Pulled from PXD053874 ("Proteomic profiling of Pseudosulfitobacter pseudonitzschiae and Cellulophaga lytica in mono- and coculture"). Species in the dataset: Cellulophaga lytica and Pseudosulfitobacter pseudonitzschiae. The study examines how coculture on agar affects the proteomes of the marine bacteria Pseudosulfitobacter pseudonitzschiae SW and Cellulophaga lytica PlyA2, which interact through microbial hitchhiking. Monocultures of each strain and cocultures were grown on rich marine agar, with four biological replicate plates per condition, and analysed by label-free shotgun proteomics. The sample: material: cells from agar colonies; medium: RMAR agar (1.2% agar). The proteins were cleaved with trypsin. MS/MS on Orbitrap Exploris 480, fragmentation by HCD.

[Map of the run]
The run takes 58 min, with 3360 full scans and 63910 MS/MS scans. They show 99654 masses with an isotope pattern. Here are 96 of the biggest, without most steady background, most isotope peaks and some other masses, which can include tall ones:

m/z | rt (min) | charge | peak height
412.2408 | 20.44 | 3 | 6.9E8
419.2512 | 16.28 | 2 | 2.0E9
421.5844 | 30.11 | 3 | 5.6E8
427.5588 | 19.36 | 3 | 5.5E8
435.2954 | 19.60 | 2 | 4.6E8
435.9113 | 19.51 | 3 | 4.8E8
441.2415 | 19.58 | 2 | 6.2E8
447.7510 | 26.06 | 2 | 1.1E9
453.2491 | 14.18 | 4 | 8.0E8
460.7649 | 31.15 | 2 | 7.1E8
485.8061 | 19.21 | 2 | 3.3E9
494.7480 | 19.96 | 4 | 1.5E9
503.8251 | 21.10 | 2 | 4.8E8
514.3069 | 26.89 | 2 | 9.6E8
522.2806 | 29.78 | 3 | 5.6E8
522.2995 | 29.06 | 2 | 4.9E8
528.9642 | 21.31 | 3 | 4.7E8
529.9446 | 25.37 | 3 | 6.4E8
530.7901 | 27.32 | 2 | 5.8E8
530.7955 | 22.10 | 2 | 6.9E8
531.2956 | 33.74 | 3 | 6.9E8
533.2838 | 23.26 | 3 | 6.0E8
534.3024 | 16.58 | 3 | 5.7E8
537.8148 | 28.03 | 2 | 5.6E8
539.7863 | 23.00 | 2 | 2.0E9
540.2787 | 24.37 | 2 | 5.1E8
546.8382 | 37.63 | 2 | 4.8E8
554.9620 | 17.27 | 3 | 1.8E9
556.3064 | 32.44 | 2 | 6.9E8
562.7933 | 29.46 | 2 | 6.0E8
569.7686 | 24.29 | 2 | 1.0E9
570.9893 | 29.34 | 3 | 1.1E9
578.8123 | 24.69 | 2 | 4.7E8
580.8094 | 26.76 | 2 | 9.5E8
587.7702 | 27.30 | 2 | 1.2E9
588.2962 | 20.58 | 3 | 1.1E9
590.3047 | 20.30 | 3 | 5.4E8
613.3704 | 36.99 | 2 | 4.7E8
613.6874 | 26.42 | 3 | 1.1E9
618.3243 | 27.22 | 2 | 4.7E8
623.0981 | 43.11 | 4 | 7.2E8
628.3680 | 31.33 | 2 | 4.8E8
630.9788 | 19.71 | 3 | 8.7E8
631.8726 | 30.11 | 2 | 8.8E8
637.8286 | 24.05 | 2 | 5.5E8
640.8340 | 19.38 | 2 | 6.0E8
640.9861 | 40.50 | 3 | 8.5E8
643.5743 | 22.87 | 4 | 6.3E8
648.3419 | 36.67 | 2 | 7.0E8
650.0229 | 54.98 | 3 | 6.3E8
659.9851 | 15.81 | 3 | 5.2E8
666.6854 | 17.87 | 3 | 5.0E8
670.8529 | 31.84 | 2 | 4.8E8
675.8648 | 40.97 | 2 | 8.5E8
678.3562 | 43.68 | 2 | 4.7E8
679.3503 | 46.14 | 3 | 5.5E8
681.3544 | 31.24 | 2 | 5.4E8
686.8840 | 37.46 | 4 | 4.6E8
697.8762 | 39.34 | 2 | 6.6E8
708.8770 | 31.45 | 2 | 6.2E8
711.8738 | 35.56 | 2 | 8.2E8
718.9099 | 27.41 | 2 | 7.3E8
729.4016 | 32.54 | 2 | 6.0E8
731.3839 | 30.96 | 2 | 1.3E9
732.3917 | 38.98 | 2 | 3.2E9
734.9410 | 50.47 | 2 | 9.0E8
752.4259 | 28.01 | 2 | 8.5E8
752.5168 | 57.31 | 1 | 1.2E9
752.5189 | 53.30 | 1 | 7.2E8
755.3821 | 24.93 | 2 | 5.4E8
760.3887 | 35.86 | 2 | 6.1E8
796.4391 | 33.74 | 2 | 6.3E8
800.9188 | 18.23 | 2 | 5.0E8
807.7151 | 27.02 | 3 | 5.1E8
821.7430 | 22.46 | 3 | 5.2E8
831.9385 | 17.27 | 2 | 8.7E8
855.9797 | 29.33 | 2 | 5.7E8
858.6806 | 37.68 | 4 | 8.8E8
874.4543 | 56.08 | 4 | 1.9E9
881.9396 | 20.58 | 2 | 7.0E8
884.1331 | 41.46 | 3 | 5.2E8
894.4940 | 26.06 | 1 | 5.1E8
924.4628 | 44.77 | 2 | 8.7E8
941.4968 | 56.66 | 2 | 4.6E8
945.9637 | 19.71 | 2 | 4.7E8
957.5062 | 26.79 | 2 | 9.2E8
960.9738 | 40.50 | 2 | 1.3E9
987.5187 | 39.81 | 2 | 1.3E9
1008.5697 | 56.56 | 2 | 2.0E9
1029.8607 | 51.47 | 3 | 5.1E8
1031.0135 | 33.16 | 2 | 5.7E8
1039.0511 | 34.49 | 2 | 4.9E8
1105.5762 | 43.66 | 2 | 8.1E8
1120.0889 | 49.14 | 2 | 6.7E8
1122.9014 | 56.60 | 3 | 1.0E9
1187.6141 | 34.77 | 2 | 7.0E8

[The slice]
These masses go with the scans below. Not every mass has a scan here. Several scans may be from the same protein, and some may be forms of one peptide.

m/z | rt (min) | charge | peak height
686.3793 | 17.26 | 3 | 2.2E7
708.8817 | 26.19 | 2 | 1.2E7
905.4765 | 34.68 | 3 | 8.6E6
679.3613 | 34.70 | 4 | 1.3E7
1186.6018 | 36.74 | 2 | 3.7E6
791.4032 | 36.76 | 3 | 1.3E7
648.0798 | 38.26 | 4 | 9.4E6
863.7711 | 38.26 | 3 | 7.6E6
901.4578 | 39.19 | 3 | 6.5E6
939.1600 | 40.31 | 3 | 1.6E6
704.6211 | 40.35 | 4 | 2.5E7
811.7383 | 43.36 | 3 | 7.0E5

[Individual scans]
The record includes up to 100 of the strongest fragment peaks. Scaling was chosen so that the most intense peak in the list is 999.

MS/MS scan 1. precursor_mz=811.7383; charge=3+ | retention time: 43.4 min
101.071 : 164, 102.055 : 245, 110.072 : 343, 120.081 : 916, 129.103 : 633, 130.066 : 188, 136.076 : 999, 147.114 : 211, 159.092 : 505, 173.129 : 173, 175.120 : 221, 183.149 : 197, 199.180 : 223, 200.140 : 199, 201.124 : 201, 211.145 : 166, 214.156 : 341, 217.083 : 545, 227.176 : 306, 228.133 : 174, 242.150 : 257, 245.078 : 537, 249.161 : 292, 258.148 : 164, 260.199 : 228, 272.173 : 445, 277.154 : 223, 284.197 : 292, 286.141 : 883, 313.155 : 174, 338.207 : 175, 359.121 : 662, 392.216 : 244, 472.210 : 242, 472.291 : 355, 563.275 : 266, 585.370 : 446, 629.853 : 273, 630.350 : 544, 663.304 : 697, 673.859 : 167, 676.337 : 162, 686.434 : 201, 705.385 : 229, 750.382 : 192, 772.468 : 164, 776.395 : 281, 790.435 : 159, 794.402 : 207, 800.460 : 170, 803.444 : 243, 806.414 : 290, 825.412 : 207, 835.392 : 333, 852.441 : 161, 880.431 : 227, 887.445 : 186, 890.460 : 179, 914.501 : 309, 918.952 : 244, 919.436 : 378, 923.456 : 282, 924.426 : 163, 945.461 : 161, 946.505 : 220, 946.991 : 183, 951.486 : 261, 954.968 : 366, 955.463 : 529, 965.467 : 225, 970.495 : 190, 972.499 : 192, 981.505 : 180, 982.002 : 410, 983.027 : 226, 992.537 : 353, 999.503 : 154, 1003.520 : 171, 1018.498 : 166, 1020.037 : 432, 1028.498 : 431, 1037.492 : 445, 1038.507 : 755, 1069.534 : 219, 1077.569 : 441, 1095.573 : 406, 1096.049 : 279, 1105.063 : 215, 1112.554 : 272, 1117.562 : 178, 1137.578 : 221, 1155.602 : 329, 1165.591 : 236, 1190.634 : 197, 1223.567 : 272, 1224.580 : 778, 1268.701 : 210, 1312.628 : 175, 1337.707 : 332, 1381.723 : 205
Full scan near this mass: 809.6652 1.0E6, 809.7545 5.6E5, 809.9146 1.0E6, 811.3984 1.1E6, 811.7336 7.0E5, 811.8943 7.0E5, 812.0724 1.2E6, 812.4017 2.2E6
Peak annotations: 175.120: y1 +R; 272.173: y2 +P; 472.291: y4 +SI; 585.370: y5 +L; 800.460: y7 +NT; 914.501: y8 +N; 1077.569: y9 +Y; 1190.634: y10 +L; 1337.707: y11 +F; 981.505: y16^2; 245.078: b2 +DE; 359.121: b3 +N; 472.210: b4 +L; 228.133: y4-NH3^2; 392.216: y7-NH3^2; 972.499: y16-H2O^2; 217.083: a2; 102.055: immonium E; 110.072: immonium H; 120.081: immonium F; 136.076: immonium Y; 982.002: y16^2 isotope
Match: DENLELMNHFLYNNTLSIPR
Certainty: confident, 99%
Protein: Thioredoxin family protein (Celly_0898, F0RDI2)

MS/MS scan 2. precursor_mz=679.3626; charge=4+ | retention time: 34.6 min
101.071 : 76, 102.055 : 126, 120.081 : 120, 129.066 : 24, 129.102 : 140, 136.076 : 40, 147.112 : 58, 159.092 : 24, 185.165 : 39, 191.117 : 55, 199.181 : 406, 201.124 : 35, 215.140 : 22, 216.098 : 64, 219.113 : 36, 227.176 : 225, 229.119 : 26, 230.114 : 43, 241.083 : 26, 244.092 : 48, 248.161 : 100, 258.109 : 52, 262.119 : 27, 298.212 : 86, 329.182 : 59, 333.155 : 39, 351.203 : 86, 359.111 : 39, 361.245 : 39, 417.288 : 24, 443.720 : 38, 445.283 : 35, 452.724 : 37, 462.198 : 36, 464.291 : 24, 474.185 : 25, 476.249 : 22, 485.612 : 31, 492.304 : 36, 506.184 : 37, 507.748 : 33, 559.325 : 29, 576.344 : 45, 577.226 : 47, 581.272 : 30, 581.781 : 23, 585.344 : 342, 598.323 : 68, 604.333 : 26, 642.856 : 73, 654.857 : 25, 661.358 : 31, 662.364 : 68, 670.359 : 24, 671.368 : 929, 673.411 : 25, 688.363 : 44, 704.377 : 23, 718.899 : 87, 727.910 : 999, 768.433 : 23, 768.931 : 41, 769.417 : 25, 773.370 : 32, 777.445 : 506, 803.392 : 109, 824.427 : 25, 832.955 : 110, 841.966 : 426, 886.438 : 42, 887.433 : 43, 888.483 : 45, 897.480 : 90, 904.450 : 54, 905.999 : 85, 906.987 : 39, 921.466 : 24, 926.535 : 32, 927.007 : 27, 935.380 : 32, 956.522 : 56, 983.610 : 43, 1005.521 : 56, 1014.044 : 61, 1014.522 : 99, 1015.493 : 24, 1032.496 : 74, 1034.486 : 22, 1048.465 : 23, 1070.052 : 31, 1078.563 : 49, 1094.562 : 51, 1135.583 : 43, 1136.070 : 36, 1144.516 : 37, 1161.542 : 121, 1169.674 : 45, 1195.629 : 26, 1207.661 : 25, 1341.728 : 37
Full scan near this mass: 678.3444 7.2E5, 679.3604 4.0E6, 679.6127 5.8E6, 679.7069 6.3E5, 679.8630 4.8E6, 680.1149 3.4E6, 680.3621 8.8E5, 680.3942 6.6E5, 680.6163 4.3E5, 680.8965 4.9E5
Peak annotations: 147.112: y1 +K; 248.161: y2 +T; 361.245: y3 +L; 983.610: y9; 492.304: y9^2; 1169.674: y10 +W; 585.344: y10^2; 642.856: y11^2 +D; 1341.728: y12 +G; 671.368: y12^2; 727.910: y13^2 +I; 485.612: y13^3; 777.445: y14^2 +V; 841.966: y15^2 +E; 905.999: y16^2 +Q; 604.333: y16^3; 956.522: y17^2 +T; 1014.044: y18^2 +D; 1078.563: y19^2 +E; 1135.583: y20^2 +N; 227.176: b2 +LI; 298.212: b3 +A; 445.283: b4 +F; 559.325: b5 +N; 688.363: b6 +E; 803.392: b7 +D; 904.450: b8 +T; 1032.496: b9 +Q; 1161.542: b10 +E; 129.102: y1-H2O; 576.344: y10-H2O^2; 662.364: y12-H2O^2; 718.899: y13-H2O^2; 768.433: y14-H2O^2; 768.931: y14-NH3^2; 832.955: y15-H2O^2; 897.480: y16-NH3^2; 1005.521: y18-NH3^2; 1070.052: y19-NH3^2; 670.359: b6-H2O; 886.438: b8-H2O; 1144.516: b10-NH3; 199.181: a2; 417.288: a4; 191.117: int(AF-CO); 201.124: int(EV-CO); 215.140: int(LT); 216.098: int(NE-CO); 219.113: int(AF); 229.119: int(EV); 230.114: int(TQ); 244.092: int(NE); 258.109: int(QE); 262.119: int(FN); 333.155: int(AFN); 462.198: int(AFNE); 474.185: int(EDTQ); 101.071: immonium Q; 102.055: immonium E; 120.081: immonium F; 159.092: immonium W
Match: LIAFNEDTQEVIGDWGPRPSKLTK
Certainty: confident, 99%
Protein: Thioredoxin family protein (Celly_0898, F0RDI2)

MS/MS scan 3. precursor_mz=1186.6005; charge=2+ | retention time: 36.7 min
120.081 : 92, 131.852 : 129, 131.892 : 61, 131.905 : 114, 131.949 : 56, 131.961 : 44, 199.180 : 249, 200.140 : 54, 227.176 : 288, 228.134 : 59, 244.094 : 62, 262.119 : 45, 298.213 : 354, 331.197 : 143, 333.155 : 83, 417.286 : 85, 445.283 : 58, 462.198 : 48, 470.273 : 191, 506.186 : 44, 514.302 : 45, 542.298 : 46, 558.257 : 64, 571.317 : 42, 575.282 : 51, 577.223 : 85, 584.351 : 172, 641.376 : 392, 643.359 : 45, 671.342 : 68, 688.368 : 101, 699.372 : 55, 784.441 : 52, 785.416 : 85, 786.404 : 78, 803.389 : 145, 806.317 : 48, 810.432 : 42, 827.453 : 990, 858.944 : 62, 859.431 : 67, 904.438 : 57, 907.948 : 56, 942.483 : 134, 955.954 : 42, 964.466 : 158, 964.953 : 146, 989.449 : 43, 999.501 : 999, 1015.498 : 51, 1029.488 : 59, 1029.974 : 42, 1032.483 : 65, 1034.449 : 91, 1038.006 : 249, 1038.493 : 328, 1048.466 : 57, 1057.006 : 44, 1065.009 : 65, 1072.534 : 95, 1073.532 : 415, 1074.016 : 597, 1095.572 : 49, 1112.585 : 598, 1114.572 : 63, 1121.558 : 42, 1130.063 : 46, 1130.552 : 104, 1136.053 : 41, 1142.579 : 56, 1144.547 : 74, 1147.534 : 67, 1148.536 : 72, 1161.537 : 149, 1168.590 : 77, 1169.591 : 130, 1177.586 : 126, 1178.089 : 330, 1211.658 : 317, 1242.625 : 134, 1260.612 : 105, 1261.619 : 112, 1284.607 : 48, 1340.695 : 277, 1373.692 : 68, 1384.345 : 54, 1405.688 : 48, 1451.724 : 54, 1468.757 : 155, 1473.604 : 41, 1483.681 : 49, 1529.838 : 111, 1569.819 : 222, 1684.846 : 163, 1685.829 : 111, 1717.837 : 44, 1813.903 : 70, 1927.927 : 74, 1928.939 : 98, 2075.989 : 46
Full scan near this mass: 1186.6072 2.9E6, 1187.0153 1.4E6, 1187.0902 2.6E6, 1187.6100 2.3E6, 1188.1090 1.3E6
Compared with scan 2, the neutral mass is about 342.23 Da lighter. Shared peaks include scan 2's b2, b3, b4, b6, b7, b8, b9 and b10. Moved by the same mass, divided by the ion's charge: that scan's y9 to 641.376 (y6 here), y10 to 827.453 (y7 here), y12 to 999.501 (y9 here), y17^2 to 785.416 (y14^2 here), y20^2 to 964.466 (y17^2 here).
Peak annotations: 331.197: y3 +PSK; 584.351: y5 +PR; 641.376: y6 +G; 827.453: y7 +W; 942.483: y8 +D; 999.501: y9 +G; 1112.585: y10 +I; 1211.658: y11 +V; 1340.695: y12 +E; 1468.757: y13 +Q; 1569.819: y14 +T; 785.416: y14^2; 1684.846: y15 +D; 1813.903: y16 +E; 1927.927: y17 +N; 964.466: y17^2; 1038.006: y18^2 +F; 1073.532: y19^2 +A; 1130.063: y20^2 +I; 227.176: b2 +LI; 298.213: b3 +A; 445.283: b4 +F; 688.368: b6 +NE; 803.389: b7 +D; 904.438: b8 +T; 1032.483: b9 +Q; 1161.537: b10 +E; 1260.612: b11 +V; 1373.692: b12 +I; 470.273: y4-NH3; 810.432: y7-NH3; 1095.572: y10-NH3; 1451.724: y13-NH3; 955.954: y17-NH3^2; 1029.488: y18-NH3^2; 1065.009: y19-NH3^2; 1121.558: y20-NH3^2; 542.298: b5-NH3; 671.342: b6-NH3; 199.180: a2; 417.286: a4; 1177.586: precursor-H2O^2; 1178.089: precursor-NH3^2; 244.094: int(NE); 262.119: int(FN); 333.155: int(AFN); 462.198: int(AFNE); 506.186: int(FNED); 120.081: immonium F; 1261.619: b11 isotope; 1928.939: y17 isotope
Match: LIAFNEDTQEVIGDWGPRPSK
Certainty: confident, 99%
Protein: Thioredoxin family protein (Celly_0898, F0RDI2)

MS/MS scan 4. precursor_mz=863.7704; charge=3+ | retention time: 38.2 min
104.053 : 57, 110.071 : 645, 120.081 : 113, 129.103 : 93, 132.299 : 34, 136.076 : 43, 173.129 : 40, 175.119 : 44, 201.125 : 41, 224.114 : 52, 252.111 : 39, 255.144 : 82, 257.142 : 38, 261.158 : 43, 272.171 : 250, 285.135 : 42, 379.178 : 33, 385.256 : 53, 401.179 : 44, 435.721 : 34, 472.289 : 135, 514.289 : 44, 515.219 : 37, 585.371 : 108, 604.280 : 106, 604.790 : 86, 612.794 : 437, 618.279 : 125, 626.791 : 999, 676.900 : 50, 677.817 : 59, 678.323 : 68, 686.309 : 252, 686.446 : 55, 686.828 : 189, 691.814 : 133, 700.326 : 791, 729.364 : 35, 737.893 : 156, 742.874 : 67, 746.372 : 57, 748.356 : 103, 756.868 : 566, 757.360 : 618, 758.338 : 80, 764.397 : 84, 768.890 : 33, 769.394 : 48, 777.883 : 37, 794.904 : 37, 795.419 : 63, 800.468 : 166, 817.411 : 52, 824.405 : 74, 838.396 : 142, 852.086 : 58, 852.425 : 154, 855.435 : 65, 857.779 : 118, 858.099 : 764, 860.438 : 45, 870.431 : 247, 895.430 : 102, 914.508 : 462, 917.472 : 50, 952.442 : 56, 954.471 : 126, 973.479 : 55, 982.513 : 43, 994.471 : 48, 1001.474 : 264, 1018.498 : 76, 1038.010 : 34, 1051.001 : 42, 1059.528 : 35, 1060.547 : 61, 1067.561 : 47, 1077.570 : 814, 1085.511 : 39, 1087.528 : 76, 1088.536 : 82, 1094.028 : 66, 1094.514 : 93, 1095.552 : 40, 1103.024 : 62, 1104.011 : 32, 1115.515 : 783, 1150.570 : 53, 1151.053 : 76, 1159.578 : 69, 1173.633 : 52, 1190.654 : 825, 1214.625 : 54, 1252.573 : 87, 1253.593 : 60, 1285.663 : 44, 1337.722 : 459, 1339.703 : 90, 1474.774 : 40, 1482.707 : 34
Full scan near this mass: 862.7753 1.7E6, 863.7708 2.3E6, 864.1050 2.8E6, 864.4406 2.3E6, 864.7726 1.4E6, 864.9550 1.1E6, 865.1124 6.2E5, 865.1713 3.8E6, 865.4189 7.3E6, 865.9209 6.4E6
Relative to scan 1, the neutral mass is about 156.10 Da heavier. The peaks in common include that scan's y2, y4, y5, y7, y8, y9, y10 and y11. Moved by the same mass: that scan's b2 to 401.179 (b3 here), b3 to 515.219 (b4 here).
Peak annotations: 175.119: y1 +R; 272.171: y2 +P; 385.256: y3 +I; 472.289: y4 +S; 585.371: y5 +L; 800.468: y7 +NT; 914.508: y8 +N; 1077.570: y9 +Y; 1190.654: y10 +L; 1337.722: y11 +F; 1474.774: y12 +H; 737.893: y12^2; 860.438: y14^2 +MN; 401.179: b3 +RDE; 515.219: b4 +N; 379.178: b6^2 +LE; 870.431: b7 +L; 435.721: b7^2; 1001.474: b8 +M; 1115.515: b9 +N; 1252.573: b10 +H; 626.791: b10^2; 700.326: b11^2 +F; 756.868: b12^2 +L; 838.396: b13^2 +Y; 895.430: b14^2 +N; 952.442: b15^2 +N; 1103.024: b18^2 +TLS; 1159.578: b19^2 +I; 255.144: y2-NH3; 1060.547: y9-NH3; 1173.633: y10-NH3; 852.425: b7-H2O; 618.279: b10-NH3^2; 691.814: b11-NH3^2; 748.356: b12-NH3^2; 1051.001: b17-NH3^2; 1094.028: b18-H2O^2; 1094.514: b18-NH3^2; 1150.570: b19-H2O^2; 1151.053: b19-NH3^2; 973.479: a8; 1087.528: a9; 858.099: precursor-NH3^3; 173.129: int(LS-CO); 201.125: int(LS); 224.114: int(NH-CO); 252.111: int(NH); 257.142: int(HF-CO); 261.158: int(FL); 285.135: int(HF); 104.053: immonium M; 110.071: immonium H; 120.081: immonium F; 136.076: immonium Y; 1088.536: a9 isotope
Match: RDENLELMNHFLYNNTLSIPR
Certainty: confident, 99%
Protein: Thioredoxin family protein (Celly_0898, F0RDI2)

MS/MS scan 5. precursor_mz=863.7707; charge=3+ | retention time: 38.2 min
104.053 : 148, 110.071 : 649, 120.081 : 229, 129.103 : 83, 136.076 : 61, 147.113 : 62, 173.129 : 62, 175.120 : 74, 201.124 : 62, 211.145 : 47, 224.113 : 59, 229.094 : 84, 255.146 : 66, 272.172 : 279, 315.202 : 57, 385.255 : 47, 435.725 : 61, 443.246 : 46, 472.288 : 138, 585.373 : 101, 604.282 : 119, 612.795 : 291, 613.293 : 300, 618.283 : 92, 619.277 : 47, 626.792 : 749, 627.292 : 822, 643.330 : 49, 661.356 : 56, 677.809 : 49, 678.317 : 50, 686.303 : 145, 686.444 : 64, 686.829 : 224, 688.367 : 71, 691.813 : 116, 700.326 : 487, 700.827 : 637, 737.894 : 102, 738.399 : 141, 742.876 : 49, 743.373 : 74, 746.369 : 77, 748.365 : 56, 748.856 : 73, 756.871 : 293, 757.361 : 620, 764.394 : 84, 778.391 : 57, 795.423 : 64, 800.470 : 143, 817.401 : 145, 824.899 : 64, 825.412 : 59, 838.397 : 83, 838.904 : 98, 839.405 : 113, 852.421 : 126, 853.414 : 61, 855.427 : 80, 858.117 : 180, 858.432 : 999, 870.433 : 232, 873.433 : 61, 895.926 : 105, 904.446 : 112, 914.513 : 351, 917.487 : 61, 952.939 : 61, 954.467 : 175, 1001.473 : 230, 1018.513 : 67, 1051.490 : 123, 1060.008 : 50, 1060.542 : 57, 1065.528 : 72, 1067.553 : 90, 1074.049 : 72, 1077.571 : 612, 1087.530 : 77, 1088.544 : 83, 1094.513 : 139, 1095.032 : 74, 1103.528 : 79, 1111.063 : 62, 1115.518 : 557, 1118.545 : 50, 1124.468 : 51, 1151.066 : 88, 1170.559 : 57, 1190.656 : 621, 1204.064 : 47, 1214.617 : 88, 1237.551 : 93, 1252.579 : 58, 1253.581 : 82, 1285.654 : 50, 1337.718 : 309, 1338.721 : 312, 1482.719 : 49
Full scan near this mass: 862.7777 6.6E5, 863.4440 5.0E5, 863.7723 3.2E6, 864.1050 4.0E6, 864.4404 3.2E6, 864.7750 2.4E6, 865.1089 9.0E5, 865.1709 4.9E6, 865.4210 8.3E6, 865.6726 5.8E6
The same precursor as scan 4 and at about the same time. The peaks in common include scan 4's y4, y5, y7, y8, y9, y10, y11 and y12^2.
Peak annotations: 175.120: y1 +R; 272.172: y2 +P; 385.255: y3 +I; 472.288: y4 +S; 585.373: y5 +L; 800.470: y7 +NT; 914.513: y8 +N; 1077.571: y9 +Y; 1190.656: y10 +L; 1337.718: y11 +F; 737.894: y12^2 +H; 757.361: b6; 870.433: b7 +L; 435.725: b7^2; 1001.473: b8 +M; 1115.518: b9 +N; 1252.579: b10 +H; 626.792: b10^2; 700.326: b11^2 +F; 756.871: b12^2 +L; 838.397: b13^2 +Y; 255.146: y2-NH3; 1060.542: y9-NH3; 852.421: b7-H2O; 853.414: b7-NH3; 618.283: b10-NH3^2; 691.813: b11-NH3^2; 748.365: b12-NH3^2; 1094.513: b18-NH3^2; 1151.066: b19-NH3^2; 1087.530: a9; 173.129: int(LS-CO); 201.124: int(LS); 211.145: int(IP); 229.094: int(NN); 104.053: immonium M; 110.071: immonium H; 120.081: immonium F; 136.076: immonium Y; 627.292: b10^2 isotope; 700.827: b11^2 isotope; 738.399: y12^2 isotope; 838.904: b13^2 isotope; 839.405: b13^2 2nd isotope; 1253.581: b10 isotope; 1338.721: y11 isotope
Match: RDENLELMNHFLYNNTLSIPR
Certainty: confident, 99%
Protein: Thioredoxin family protein (Celly_0898, F0RDI2)

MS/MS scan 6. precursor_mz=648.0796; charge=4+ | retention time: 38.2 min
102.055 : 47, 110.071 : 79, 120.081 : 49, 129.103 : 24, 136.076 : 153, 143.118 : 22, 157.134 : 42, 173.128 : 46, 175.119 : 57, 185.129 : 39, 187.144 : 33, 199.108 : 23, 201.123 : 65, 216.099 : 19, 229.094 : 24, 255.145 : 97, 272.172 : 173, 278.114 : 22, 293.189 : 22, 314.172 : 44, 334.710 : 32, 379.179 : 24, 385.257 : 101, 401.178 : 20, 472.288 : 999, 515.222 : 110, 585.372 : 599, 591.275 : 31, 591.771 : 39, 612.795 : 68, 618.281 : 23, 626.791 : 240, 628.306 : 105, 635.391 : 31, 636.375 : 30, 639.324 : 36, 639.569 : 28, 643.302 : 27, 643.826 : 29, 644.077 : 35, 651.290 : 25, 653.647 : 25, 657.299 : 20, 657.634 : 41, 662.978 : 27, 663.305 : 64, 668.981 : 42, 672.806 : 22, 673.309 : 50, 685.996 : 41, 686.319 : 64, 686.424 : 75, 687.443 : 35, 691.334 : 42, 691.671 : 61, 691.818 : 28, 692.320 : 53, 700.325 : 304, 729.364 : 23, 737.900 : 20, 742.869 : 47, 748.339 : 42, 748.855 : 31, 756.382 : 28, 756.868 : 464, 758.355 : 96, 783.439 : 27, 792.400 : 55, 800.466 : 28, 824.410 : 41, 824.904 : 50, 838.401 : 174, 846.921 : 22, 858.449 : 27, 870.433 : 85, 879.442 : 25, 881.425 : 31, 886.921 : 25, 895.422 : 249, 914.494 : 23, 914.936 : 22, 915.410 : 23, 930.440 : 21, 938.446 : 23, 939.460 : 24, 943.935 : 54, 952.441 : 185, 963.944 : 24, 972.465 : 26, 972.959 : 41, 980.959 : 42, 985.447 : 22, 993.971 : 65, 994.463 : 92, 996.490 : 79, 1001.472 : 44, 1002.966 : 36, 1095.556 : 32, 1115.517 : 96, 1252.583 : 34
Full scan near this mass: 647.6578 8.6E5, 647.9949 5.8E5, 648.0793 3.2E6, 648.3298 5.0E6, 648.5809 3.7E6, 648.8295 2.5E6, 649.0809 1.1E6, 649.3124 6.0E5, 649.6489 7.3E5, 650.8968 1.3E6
Same neutral mass as scan 4, in a different charge state and at about the same time. Shared peaks include that scan's b15^2, y1, y2, y3, y4, y5, y7 and y12^2.
Peak annotations: 175.119: y1 +R; 272.172: y2 +P; 385.257: y3 +I; 472.288: y4 +S; 585.372: y5 +L; 293.189: y5^2; 686.424: y6 +T; 800.466: y7 +N; 737.900: y12^2; 401.178: b3 +RDE; 515.222: b4 +N; 628.306: b5 +L; 379.179: b6^2 +E; 870.433: b7 +L; 1001.472: b8 +M; 1115.517: b9 +N; 1252.583: b10 +H; 626.791: b10^2; 700.325: b11^2 +F; 756.868: b12^2 +L; 838.401: b13^2 +Y; 895.422: b14^2 +N; 952.441: b15^2 +N; 1002.966: b16^2 +T; 668.981: b16^3; 255.145: y2-NH3; 334.710: y6-H2O^2; 783.439: y7-NH3; 618.281: b10-NH3^2; 691.818: b11-NH3^2; 943.935: b15-NH3^2; 643.826: precursor-NH3^4; 173.128: int(LS-CO); 201.123: int(LS); 216.099: int(NT); 229.094: int(NN); 278.114: int(YN); 102.055: immonium E; 110.071: immonium H; 120.081: immonium F; 136.076: immonium Y; 644.077: precursor-NH3^4 isotope
Match: RDENLELMNHFLYNNTLSIPR
Certainty: confident, 99%
Protein: Thioredoxin family protein (Celly_0898, F0RDI2)

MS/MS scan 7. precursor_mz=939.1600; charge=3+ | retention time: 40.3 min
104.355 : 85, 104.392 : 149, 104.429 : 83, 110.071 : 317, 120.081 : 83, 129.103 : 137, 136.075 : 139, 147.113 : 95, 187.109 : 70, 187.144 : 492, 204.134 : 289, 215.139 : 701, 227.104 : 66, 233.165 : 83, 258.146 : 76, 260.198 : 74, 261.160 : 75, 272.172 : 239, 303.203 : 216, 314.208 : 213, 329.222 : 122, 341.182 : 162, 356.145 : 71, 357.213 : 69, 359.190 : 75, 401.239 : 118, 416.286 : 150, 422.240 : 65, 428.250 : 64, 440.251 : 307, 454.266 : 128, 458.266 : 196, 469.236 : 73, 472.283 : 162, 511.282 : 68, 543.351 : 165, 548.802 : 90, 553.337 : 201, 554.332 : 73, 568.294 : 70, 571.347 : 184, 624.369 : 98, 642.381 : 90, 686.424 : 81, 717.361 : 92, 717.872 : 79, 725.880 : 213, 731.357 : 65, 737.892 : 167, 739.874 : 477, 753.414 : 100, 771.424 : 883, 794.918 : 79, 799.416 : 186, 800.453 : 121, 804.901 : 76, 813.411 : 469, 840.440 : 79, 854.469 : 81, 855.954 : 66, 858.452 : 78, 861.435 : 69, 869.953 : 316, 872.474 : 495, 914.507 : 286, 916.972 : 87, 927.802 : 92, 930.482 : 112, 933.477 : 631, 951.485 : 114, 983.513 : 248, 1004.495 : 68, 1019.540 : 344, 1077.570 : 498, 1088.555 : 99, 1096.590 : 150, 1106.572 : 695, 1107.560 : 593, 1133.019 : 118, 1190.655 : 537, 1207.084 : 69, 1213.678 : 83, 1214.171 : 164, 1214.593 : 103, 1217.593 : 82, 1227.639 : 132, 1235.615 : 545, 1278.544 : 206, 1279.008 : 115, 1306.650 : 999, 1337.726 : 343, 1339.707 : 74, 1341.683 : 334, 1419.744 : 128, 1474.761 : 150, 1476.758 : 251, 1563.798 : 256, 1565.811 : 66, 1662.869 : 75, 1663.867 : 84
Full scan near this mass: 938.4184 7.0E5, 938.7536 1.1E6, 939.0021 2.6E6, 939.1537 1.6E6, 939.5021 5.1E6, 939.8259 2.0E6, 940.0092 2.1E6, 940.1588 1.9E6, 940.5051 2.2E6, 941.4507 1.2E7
Relative to scan 5, this peptide measures about 226.17 Da heavier. The peaks in common include scan 5's y2, y4, y7, y8, y9, y10, y11 and y12^2. Shifted by that mass, divided by the ion's charge: that scan's b6 to 983.513 (b8 here), b7 to 1096.590 (b9 here), b7^2 to 548.802 (b9^2 here), b8 to 1227.639 (b10 here), b9 to 1341.683 (b11 here).
Peak annotations: 272.172: y2 +PR; 472.283: y4 +SI; 686.424: y6 +TL; 800.453: y7 +N; 914.507: y8 +N; 1077.570: y9 +Y; 1190.655: y10 +L; 1337.726: y11 +F; 1474.761: y12 +H; 737.892: y12^2; 794.918: y13^2 +N; 916.972: y15^2 +LM; 854.469: b7; 983.513: b8 +E; 1096.590: b9 +L; 548.802: b9^2; 1227.639: b10 +M; 1341.683: b11 +N; 739.874: b12^2 +H; 813.411: b13^2 +F; 869.953: b14^2 +L; 951.485: b15^2 +Y; 731.357: b12-NH3^2; 804.901: b13-NH3^2; 861.435: b14-NH3^2; 1207.084: b20-H2O^2; 933.477: precursor-NH3^3; 314.208: int(LSI); 110.071: immonium H; 120.081: immonium F; 136.075: immonium Y
Match: ILRDENLELMNHFLYNNTLSIPR
Certainty: confident, 99%
Protein: Thioredoxin family protein (Celly_0898, F0RDI2)

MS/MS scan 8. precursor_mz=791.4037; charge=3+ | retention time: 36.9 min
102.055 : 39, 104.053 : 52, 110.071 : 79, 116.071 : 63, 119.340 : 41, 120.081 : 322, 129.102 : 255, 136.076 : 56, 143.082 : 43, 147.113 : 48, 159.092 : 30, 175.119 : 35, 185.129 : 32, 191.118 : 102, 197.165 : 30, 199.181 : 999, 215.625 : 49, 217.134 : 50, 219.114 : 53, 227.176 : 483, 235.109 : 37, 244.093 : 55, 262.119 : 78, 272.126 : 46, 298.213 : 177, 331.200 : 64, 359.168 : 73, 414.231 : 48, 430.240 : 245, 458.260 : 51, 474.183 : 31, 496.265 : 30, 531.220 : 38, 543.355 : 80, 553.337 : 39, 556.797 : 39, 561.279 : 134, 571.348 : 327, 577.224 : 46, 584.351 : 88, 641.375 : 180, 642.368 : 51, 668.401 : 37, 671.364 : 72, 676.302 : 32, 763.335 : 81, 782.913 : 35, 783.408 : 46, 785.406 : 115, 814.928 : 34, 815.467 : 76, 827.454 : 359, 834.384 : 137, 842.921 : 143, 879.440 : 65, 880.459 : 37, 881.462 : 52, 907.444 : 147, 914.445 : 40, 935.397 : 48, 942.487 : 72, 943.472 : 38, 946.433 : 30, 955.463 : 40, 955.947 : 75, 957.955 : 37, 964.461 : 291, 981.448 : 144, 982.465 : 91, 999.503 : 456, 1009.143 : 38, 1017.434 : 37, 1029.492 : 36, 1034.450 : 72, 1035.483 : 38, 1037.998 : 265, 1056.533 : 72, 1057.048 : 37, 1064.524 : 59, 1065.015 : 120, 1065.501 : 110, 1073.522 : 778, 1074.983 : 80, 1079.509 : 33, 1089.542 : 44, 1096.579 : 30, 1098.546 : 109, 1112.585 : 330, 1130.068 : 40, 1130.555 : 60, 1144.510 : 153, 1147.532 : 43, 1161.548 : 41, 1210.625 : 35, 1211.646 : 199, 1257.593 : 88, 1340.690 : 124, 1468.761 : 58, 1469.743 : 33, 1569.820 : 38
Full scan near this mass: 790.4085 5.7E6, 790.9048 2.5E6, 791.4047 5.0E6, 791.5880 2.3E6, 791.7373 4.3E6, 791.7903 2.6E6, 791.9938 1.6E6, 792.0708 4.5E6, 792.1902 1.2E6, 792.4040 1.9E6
Same neutral mass as scan 3, in a different charge state and at about the same time. Shared peaks include scan 3's y12, y13, y14, y14^2, y17^2, y18^2, y19^2 and y20^2.
Peak annotations: 147.113: y1 +K; 331.200: y3 +PS; 584.351: y5 +PR; 641.375: y6 +G; 827.454: y7 +W; 414.231: y7^2; 942.487: y8 +D; 999.503: y9 +G; 1112.585: y10 +I; 556.797: y10^2; 1211.646: y11 +V; 1340.690: y12 +E; 1468.761: y13 +Q; 1569.820: y14 +T; 785.406: y14^2; 842.921: y15^2 +D; 907.444: y16^2 +E; 964.461: y17^2 +N; 1037.998: y18^2 +F; 1073.522: y19^2 +A; 1130.068: y20^2 +I; 227.176: b2 +LI; 298.213: b3 +A; 1161.548: b10; 129.102: y1-H2O; 982.465: y9-NH3; 955.463: y17-H2O^2; 955.947: y17-NH3^2; 1029.492: y18-NH3^2; 1064.524: y19-H2O^2; 1065.015: y19-NH3^2; 1144.510: b10-NH3; 199.181: a2; 185.129: int(IA); 191.118: int(AF-CO); 219.114: int(AF); 244.093: int(NE); 262.119: int(FN); 474.183: int(EDTQ); 102.055: immonium E; 120.081: immonium F; 159.092: immonium W
Match: LIAFNEDTQEVIGDWGPRPSK
Certainty: confident, 99%
Protein: Thioredoxin family protein (Celly_0898, F0RDI2)
Probable second peptide in the scan: KVTELPFNGDDFSVAHPALSPDETKLYFASDMPGTR [z=5] - 175.119: y1; 430.240: y4; 458.260: b4; 561.279: y5; 571.348: b5; 668.401: b6; 815.467: b7; 834.384: y8; 981.448: y9; 1257.593: y11

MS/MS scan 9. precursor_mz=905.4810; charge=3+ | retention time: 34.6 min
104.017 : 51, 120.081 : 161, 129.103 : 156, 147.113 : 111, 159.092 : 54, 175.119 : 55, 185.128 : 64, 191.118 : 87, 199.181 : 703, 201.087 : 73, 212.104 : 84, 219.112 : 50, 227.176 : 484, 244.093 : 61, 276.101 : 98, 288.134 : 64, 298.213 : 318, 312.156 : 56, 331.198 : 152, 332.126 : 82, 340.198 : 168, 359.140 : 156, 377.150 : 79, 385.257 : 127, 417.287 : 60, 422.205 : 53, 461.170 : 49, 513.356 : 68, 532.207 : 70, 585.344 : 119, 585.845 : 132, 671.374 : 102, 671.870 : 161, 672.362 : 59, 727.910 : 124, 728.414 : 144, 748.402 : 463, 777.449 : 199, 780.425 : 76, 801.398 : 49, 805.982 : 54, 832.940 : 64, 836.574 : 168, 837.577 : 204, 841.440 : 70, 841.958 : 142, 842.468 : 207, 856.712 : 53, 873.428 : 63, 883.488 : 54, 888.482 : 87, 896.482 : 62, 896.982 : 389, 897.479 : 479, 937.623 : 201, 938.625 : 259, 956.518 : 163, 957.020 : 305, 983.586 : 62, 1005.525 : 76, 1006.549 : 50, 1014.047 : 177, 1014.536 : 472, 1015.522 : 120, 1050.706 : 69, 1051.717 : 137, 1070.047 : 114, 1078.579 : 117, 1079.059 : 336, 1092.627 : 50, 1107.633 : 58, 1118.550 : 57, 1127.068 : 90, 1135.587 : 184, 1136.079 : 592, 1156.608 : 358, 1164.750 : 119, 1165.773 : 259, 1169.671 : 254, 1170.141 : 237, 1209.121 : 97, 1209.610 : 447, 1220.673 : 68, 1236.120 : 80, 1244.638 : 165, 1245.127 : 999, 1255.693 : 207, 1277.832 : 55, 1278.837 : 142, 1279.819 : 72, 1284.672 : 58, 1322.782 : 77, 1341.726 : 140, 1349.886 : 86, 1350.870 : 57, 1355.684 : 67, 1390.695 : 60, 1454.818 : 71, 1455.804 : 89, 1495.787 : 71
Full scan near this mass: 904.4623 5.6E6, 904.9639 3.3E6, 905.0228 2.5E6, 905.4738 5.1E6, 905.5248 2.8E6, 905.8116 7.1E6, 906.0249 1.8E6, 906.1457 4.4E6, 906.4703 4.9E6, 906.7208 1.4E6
Same neutral mass as scan 2, in a different charge state and at about the same time. Shared peaks include that scan's y12, y12^2, y13^2, y14^2, y15^2, y17^2, y18^2 and y20^2.
Peak annotations: 147.113: y1 +K; 983.586: y9; 1169.671: y10 +W; 585.344: y10^2; 1341.726: y12 +GD; 671.374: y12^2; 1454.818: y13 +I; 727.910: y13^2; 777.449: y14^2 +V; 841.958: y15^2 +E; 956.518: y17^2 +TQ; 1014.047: y18^2 +D; 1135.587: y20^2 +NE; 1209.121: y21^2 +F; 1244.638: y22^2 +A; 227.176: b2 +LI; 298.213: b3 +A; 1070.047: b19^2; 1284.672: b23^2; 129.103: y1-H2O; 896.982: y16-H2O^2; 897.479: y16-NH3^2; 1005.525: y18-NH3^2; 1127.068: y20-NH3^2; 1236.120: y22-NH3^2; 1355.684: b12-H2O; 199.181: a2; 120.081: immonium F; 159.092: immonium W; 585.845: y10^2 isotope; 671.870: y12^2 isotope; 728.414: y13^2 isotope; 957.020: y17^2 isotope
Match: LIAFNEDTQEVIGDWGPRPSKLTK
Certainty: confident, 99%
Protein: Thioredoxin family protein (Celly_0898, F0RDI2)
Probable second peptide in the scan: EAMEALNITPIIKPIR [z=2] - 175.119: y1; 201.087: b2; 332.126: b3; 385.257: y3; 461.170: b4; 532.207: b5; 836.574: y7; 937.623: y8; 1050.706: y9; 1164.750: y10; 1277.832: y11

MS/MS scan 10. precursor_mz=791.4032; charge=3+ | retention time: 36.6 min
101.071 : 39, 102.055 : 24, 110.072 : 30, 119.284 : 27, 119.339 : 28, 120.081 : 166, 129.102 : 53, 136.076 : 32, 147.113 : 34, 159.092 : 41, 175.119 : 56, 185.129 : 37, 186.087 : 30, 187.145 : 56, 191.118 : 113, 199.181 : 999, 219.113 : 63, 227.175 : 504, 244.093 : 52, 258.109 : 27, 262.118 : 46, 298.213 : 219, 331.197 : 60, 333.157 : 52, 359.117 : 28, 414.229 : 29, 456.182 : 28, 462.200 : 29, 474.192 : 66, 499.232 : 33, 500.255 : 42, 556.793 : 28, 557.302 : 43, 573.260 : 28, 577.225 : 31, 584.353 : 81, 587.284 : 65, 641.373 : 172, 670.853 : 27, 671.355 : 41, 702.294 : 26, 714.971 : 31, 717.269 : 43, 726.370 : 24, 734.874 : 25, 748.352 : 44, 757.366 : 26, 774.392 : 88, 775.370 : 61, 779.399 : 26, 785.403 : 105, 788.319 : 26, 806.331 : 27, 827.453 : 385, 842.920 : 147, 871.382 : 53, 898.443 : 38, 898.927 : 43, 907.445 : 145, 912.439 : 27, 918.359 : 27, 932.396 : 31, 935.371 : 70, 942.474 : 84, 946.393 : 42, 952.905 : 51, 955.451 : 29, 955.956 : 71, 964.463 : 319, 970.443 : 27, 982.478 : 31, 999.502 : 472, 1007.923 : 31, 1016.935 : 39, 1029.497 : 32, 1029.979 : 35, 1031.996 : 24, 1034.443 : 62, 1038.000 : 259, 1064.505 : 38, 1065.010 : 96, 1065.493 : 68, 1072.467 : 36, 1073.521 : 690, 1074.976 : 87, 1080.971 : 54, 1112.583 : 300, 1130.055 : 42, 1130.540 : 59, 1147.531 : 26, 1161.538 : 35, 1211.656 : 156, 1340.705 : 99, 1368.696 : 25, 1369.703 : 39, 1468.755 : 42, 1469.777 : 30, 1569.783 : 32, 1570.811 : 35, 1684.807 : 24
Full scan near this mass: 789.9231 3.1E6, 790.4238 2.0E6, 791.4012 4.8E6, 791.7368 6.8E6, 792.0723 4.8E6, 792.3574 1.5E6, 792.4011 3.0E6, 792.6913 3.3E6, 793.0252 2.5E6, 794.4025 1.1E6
The same neutral mass as scan 3, at another charge and at about the same time. The peaks in common include that scan's y11, y12, y13, y14^2, y17^2, y18^2, y19^2 and y20^2.
Peak annotations: 147.113: y1 +K; 331.197: y3 +PS; 584.353: y5 +PR; 641.373: y6 +G; 827.453: y7 +W; 414.229: y7^2; 942.474: y8 +D; 999.502: y9 +G; 500.255: y9^2; 1112.583: y10 +I; 556.793: y10^2; 1211.656: y11 +V; 1340.705: y12 +E; 670.853: y12^2; 1468.755: y13 +Q; 734.874: y13^2; 1569.783: y14 +T; 785.403: y14^2; 1684.807: y15 +D; 842.920: y15^2; 907.445: y16^2 +E; 964.463: y17^2 +N; 1038.000: y18^2 +F; 1073.521: y19^2 +A; 1130.055: y20^2 +I; 227.175: b2 +LI; 298.213: b3 +A; 1161.538: b10; 129.102: y1-H2O; 982.478: y9-NH3; 726.370: y13-NH3^2; 898.443: y16-H2O^2; 898.927: y16-NH3^2; 955.451: y17-H2O^2; 955.956: y17-NH3^2; 1029.497: y18-NH3^2; 1064.505: y19-H2O^2; 1065.010: y19-NH3^2; 199.181: a2; 185.129: int(IA); 191.118: int(AF-CO); 219.113: int(AF); 244.093: int(NE); 258.109: int(QE); 262.118: int(FN); 333.157: int(AFN); 359.117: int(NED); 462.200: int(AFNE); 101.071: immonium Q; 102.055: immonium E; 120.081: immonium F; 159.092: immonium W; 671.355: y12^2 isotope
Match: LIAFNEDTQEVIGDWGPRPSK
Certainty: confident, 99%
Protein: Thioredoxin family protein (Celly_0898, F0RDI2)

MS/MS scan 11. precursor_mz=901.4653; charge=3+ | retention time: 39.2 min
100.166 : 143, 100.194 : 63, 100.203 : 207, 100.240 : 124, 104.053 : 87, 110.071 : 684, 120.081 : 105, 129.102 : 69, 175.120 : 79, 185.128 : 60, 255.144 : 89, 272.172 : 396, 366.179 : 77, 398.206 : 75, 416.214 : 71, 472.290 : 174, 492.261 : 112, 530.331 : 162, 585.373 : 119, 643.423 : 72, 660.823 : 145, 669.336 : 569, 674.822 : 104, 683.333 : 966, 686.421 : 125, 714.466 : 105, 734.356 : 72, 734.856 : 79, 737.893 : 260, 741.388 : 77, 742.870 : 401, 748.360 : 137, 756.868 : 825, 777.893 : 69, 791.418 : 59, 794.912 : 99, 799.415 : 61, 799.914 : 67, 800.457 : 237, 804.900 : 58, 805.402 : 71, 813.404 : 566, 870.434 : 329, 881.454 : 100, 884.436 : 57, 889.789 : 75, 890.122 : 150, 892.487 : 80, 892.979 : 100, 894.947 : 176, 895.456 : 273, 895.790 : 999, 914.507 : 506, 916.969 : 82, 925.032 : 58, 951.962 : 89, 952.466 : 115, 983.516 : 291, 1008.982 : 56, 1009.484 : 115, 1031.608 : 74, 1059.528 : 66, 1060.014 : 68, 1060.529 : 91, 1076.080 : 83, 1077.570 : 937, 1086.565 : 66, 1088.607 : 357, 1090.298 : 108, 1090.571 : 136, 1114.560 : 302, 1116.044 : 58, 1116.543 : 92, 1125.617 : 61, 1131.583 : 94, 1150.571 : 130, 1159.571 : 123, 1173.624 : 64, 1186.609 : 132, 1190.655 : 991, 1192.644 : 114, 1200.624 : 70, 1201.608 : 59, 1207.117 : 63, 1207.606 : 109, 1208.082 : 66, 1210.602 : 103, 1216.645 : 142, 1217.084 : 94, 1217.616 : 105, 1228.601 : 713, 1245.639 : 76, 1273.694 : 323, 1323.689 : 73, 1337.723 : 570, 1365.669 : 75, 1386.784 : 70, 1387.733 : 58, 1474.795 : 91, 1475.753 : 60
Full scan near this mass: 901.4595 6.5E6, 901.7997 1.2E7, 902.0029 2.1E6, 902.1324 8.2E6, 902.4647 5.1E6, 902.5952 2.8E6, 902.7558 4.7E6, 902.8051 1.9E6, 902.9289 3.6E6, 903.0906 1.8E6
Compared with scan 5, this peptide measures about 113.08 Da heavier. Shared peaks include that scan's y4, y5, y7, y8, y9, y10, y11 and y12^2. Shifted by that mass, divided by the ion's charge: that scan's b6 to 870.434 (b7 here), b7 to 983.516 (b8 here), b7^2 to 492.261 (b8^2 here), b8 to 1114.560 (b9 here), b9 to 1228.601 (b10 here).
Peak annotations: 175.120: y1 +R; 272.172: y2 +P; 472.290: y4 +SI; 585.373: y5 +L; 686.421: y6 +T; 800.457: y7 +N; 914.507: y8 +N; 1077.570: y9 +Y; 1190.655: y10 +L; 1337.723: y11 +F; 1474.795: y12 +H; 737.893: y12^2; 794.912: y13^2 +N; 916.969: y15^2 +LM; 1217.084: y20^2; 741.388: b6; 870.434: b7 +E; 983.516: b8 +L; 492.261: b8^2; 1114.560: b9 +M; 1228.601: b10 +N; 1365.669: b11 +H; 683.333: b11^2; 756.868: b12^2 +F; 813.404: b13^2 +L; 894.947: b14^2 +Y; 951.962: b15^2 +N; 1008.982: b16^2 +N; 1116.044: b18^2 +TL; 1159.571: b19^2 +S; 255.144: y2-NH3; 1060.529: y9-NH3; 1173.624: y10-NH3; 1086.565: y18-NH3^2; 1208.082: y20-H2O^2; 1210.602: b10-H2O; 674.822: b11-NH3^2; 748.360: b12-NH3^2; 804.900: b13-NH3^2; 1150.571: b19-H2O^2; 1207.117: b20-H2O^2; 1207.606: b20-NH3^2; 895.456: precursor-H2O^3; 895.790: precursor-NH3^3; 416.214: int(NTLS); 104.053: immonium M; 110.071: immonium H; 120.081: immonium F; 805.402: b13-NH3^2 isotope; 952.466: b15^2 isotope; 1009.484: b16^2 isotope; 1116.543: b18^2 isotope
Match: LRDENLELMNHFLYNNTLSIPR
Certainty: confident, 99%
Protein: Thioredoxin family protein (Celly_0898, F0RDI2)

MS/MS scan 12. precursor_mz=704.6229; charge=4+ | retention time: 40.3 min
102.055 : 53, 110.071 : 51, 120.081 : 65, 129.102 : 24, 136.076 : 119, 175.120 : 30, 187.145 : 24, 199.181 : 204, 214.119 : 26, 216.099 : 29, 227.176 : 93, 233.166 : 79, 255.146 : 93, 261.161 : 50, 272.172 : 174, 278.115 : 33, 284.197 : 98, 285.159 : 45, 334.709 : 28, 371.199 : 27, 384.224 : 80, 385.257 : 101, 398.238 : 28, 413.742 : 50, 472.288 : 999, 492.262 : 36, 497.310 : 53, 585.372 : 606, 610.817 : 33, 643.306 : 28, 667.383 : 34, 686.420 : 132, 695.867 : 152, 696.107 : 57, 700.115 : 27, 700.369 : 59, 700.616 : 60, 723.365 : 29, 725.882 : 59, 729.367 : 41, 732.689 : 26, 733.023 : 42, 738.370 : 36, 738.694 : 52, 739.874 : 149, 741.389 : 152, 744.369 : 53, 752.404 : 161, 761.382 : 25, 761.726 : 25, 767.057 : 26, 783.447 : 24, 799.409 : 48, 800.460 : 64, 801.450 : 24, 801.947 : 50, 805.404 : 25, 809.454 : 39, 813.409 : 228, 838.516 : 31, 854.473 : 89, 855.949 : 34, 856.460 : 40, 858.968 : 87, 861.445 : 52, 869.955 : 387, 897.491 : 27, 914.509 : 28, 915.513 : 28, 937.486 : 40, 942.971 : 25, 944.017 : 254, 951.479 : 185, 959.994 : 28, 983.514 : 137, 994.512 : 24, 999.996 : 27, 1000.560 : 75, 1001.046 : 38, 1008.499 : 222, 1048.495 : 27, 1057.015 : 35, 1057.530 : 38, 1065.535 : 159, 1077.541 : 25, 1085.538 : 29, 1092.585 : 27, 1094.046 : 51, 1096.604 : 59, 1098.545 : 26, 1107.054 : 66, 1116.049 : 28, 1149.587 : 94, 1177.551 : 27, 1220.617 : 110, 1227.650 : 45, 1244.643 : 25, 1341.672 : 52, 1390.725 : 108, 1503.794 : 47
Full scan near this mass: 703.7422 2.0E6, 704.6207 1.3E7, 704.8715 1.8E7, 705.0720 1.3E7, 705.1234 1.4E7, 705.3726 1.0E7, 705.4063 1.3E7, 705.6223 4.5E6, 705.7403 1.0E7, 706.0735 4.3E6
Same neutral mass as scan 7, in a different charge state and at about the same time. Recurring here: that scan's b13^2, b14^2, b15^2, y2, y4, y6, y7 and y8.
Peak annotations: 175.120: y1 +R; 272.172: y2 +P; 385.257: y3 +I; 472.288: y4 +S; 585.372: y5 +L; 686.420: y6 +T; 800.460: y7 +N; 914.509: y8 +N; 227.176: b2 +IL; 741.389: b6; 371.199: b6^2; 854.473: b7 +L; 983.514: b8 +E; 492.262: b8^2; 1096.604: b9 +L; 1227.650: b10 +M; 1341.672: b11 +N; 739.874: b12^2 +H; 813.409: b13^2 +F; 869.955: b14^2 +L; 951.479: b15^2 +Y; 1008.499: b16^2 +N; 1065.535: b17^2 +N; 1116.049: b18^2 +T; 744.369: b18^3; 255.146: y2-NH3; 334.709: y6-H2O^2; 783.447: y7-NH3; 897.491: y8-NH3; 861.445: b14-NH3^2; 942.971: b15-NH3^2; 999.996: b16-NH3^2; 1057.015: b17-NH3^2; 1107.054: b18-H2O^2; 199.181: a2; 700.115: precursor-H2O^4; 700.369: precursor-NH3^4; 216.099: int(NT); 233.166: int(FL-CO); 261.161: int(FL); 278.115: int(YN); 102.055: immonium E; 110.071: immonium H; 120.081: immonium F; 136.076: immonium Y; 700.616: precursor-NH3^4 isotope; 915.513: y8 isotope
Match: ILRDENLELMNHFLYNNTLSIPR
Certainty: confident, 99%
Protein: Thioredoxin family protein (Celly_0898, F0RDI2)

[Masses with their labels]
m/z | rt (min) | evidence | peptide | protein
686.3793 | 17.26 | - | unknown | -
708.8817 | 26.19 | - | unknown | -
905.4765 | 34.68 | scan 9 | LIAFNEDTQEVIGDWGPRPSKLTK | Thioredoxin family protein (F0RDI2)
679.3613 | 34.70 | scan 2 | LIAFNEDTQEVIGDWGPRPSKLTK | Thioredoxin family protein (F0RDI2)
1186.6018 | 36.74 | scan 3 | LIAFNEDTQEVIGDWGPRPSK | Thioredoxin family protein (F0RDI2)
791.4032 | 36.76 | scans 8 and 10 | LIAFNEDTQEVIGDWGPRPSK | Thioredoxin family protein (F0RDI2)
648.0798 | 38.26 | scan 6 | RDENLELMNHFLYNNTLSIPR | Thioredoxin family protein (F0RDI2)
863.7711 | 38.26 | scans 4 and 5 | RDENLELMNHFLYNNTLSIPR | Thioredoxin family protein (F0RDI2)
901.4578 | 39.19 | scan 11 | LRDENLELMNHFLYNNTLSIPR | Thioredoxin family protein (F0RDI2)
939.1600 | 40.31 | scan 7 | ILRDENLELMNHFLYNNTLSIPR | Thioredoxin family protein (F0RDI2)
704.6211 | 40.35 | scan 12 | ILRDENLELMNHFLYNNTLSIPR | Thioredoxin family protein (F0RDI2)
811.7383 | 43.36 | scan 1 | DENLELMNHFLYNNTLSIPR | Thioredoxin family protein (F0RDI2)

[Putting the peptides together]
- Scans 1, 2, 3, 4, 5, 6, 7, 8, 9, 10, 11 and 12: 6 peptides of Thioredoxin family protein (Celly_0898, F0RDI2). These scans cover residues 120-166 of its 209 residues.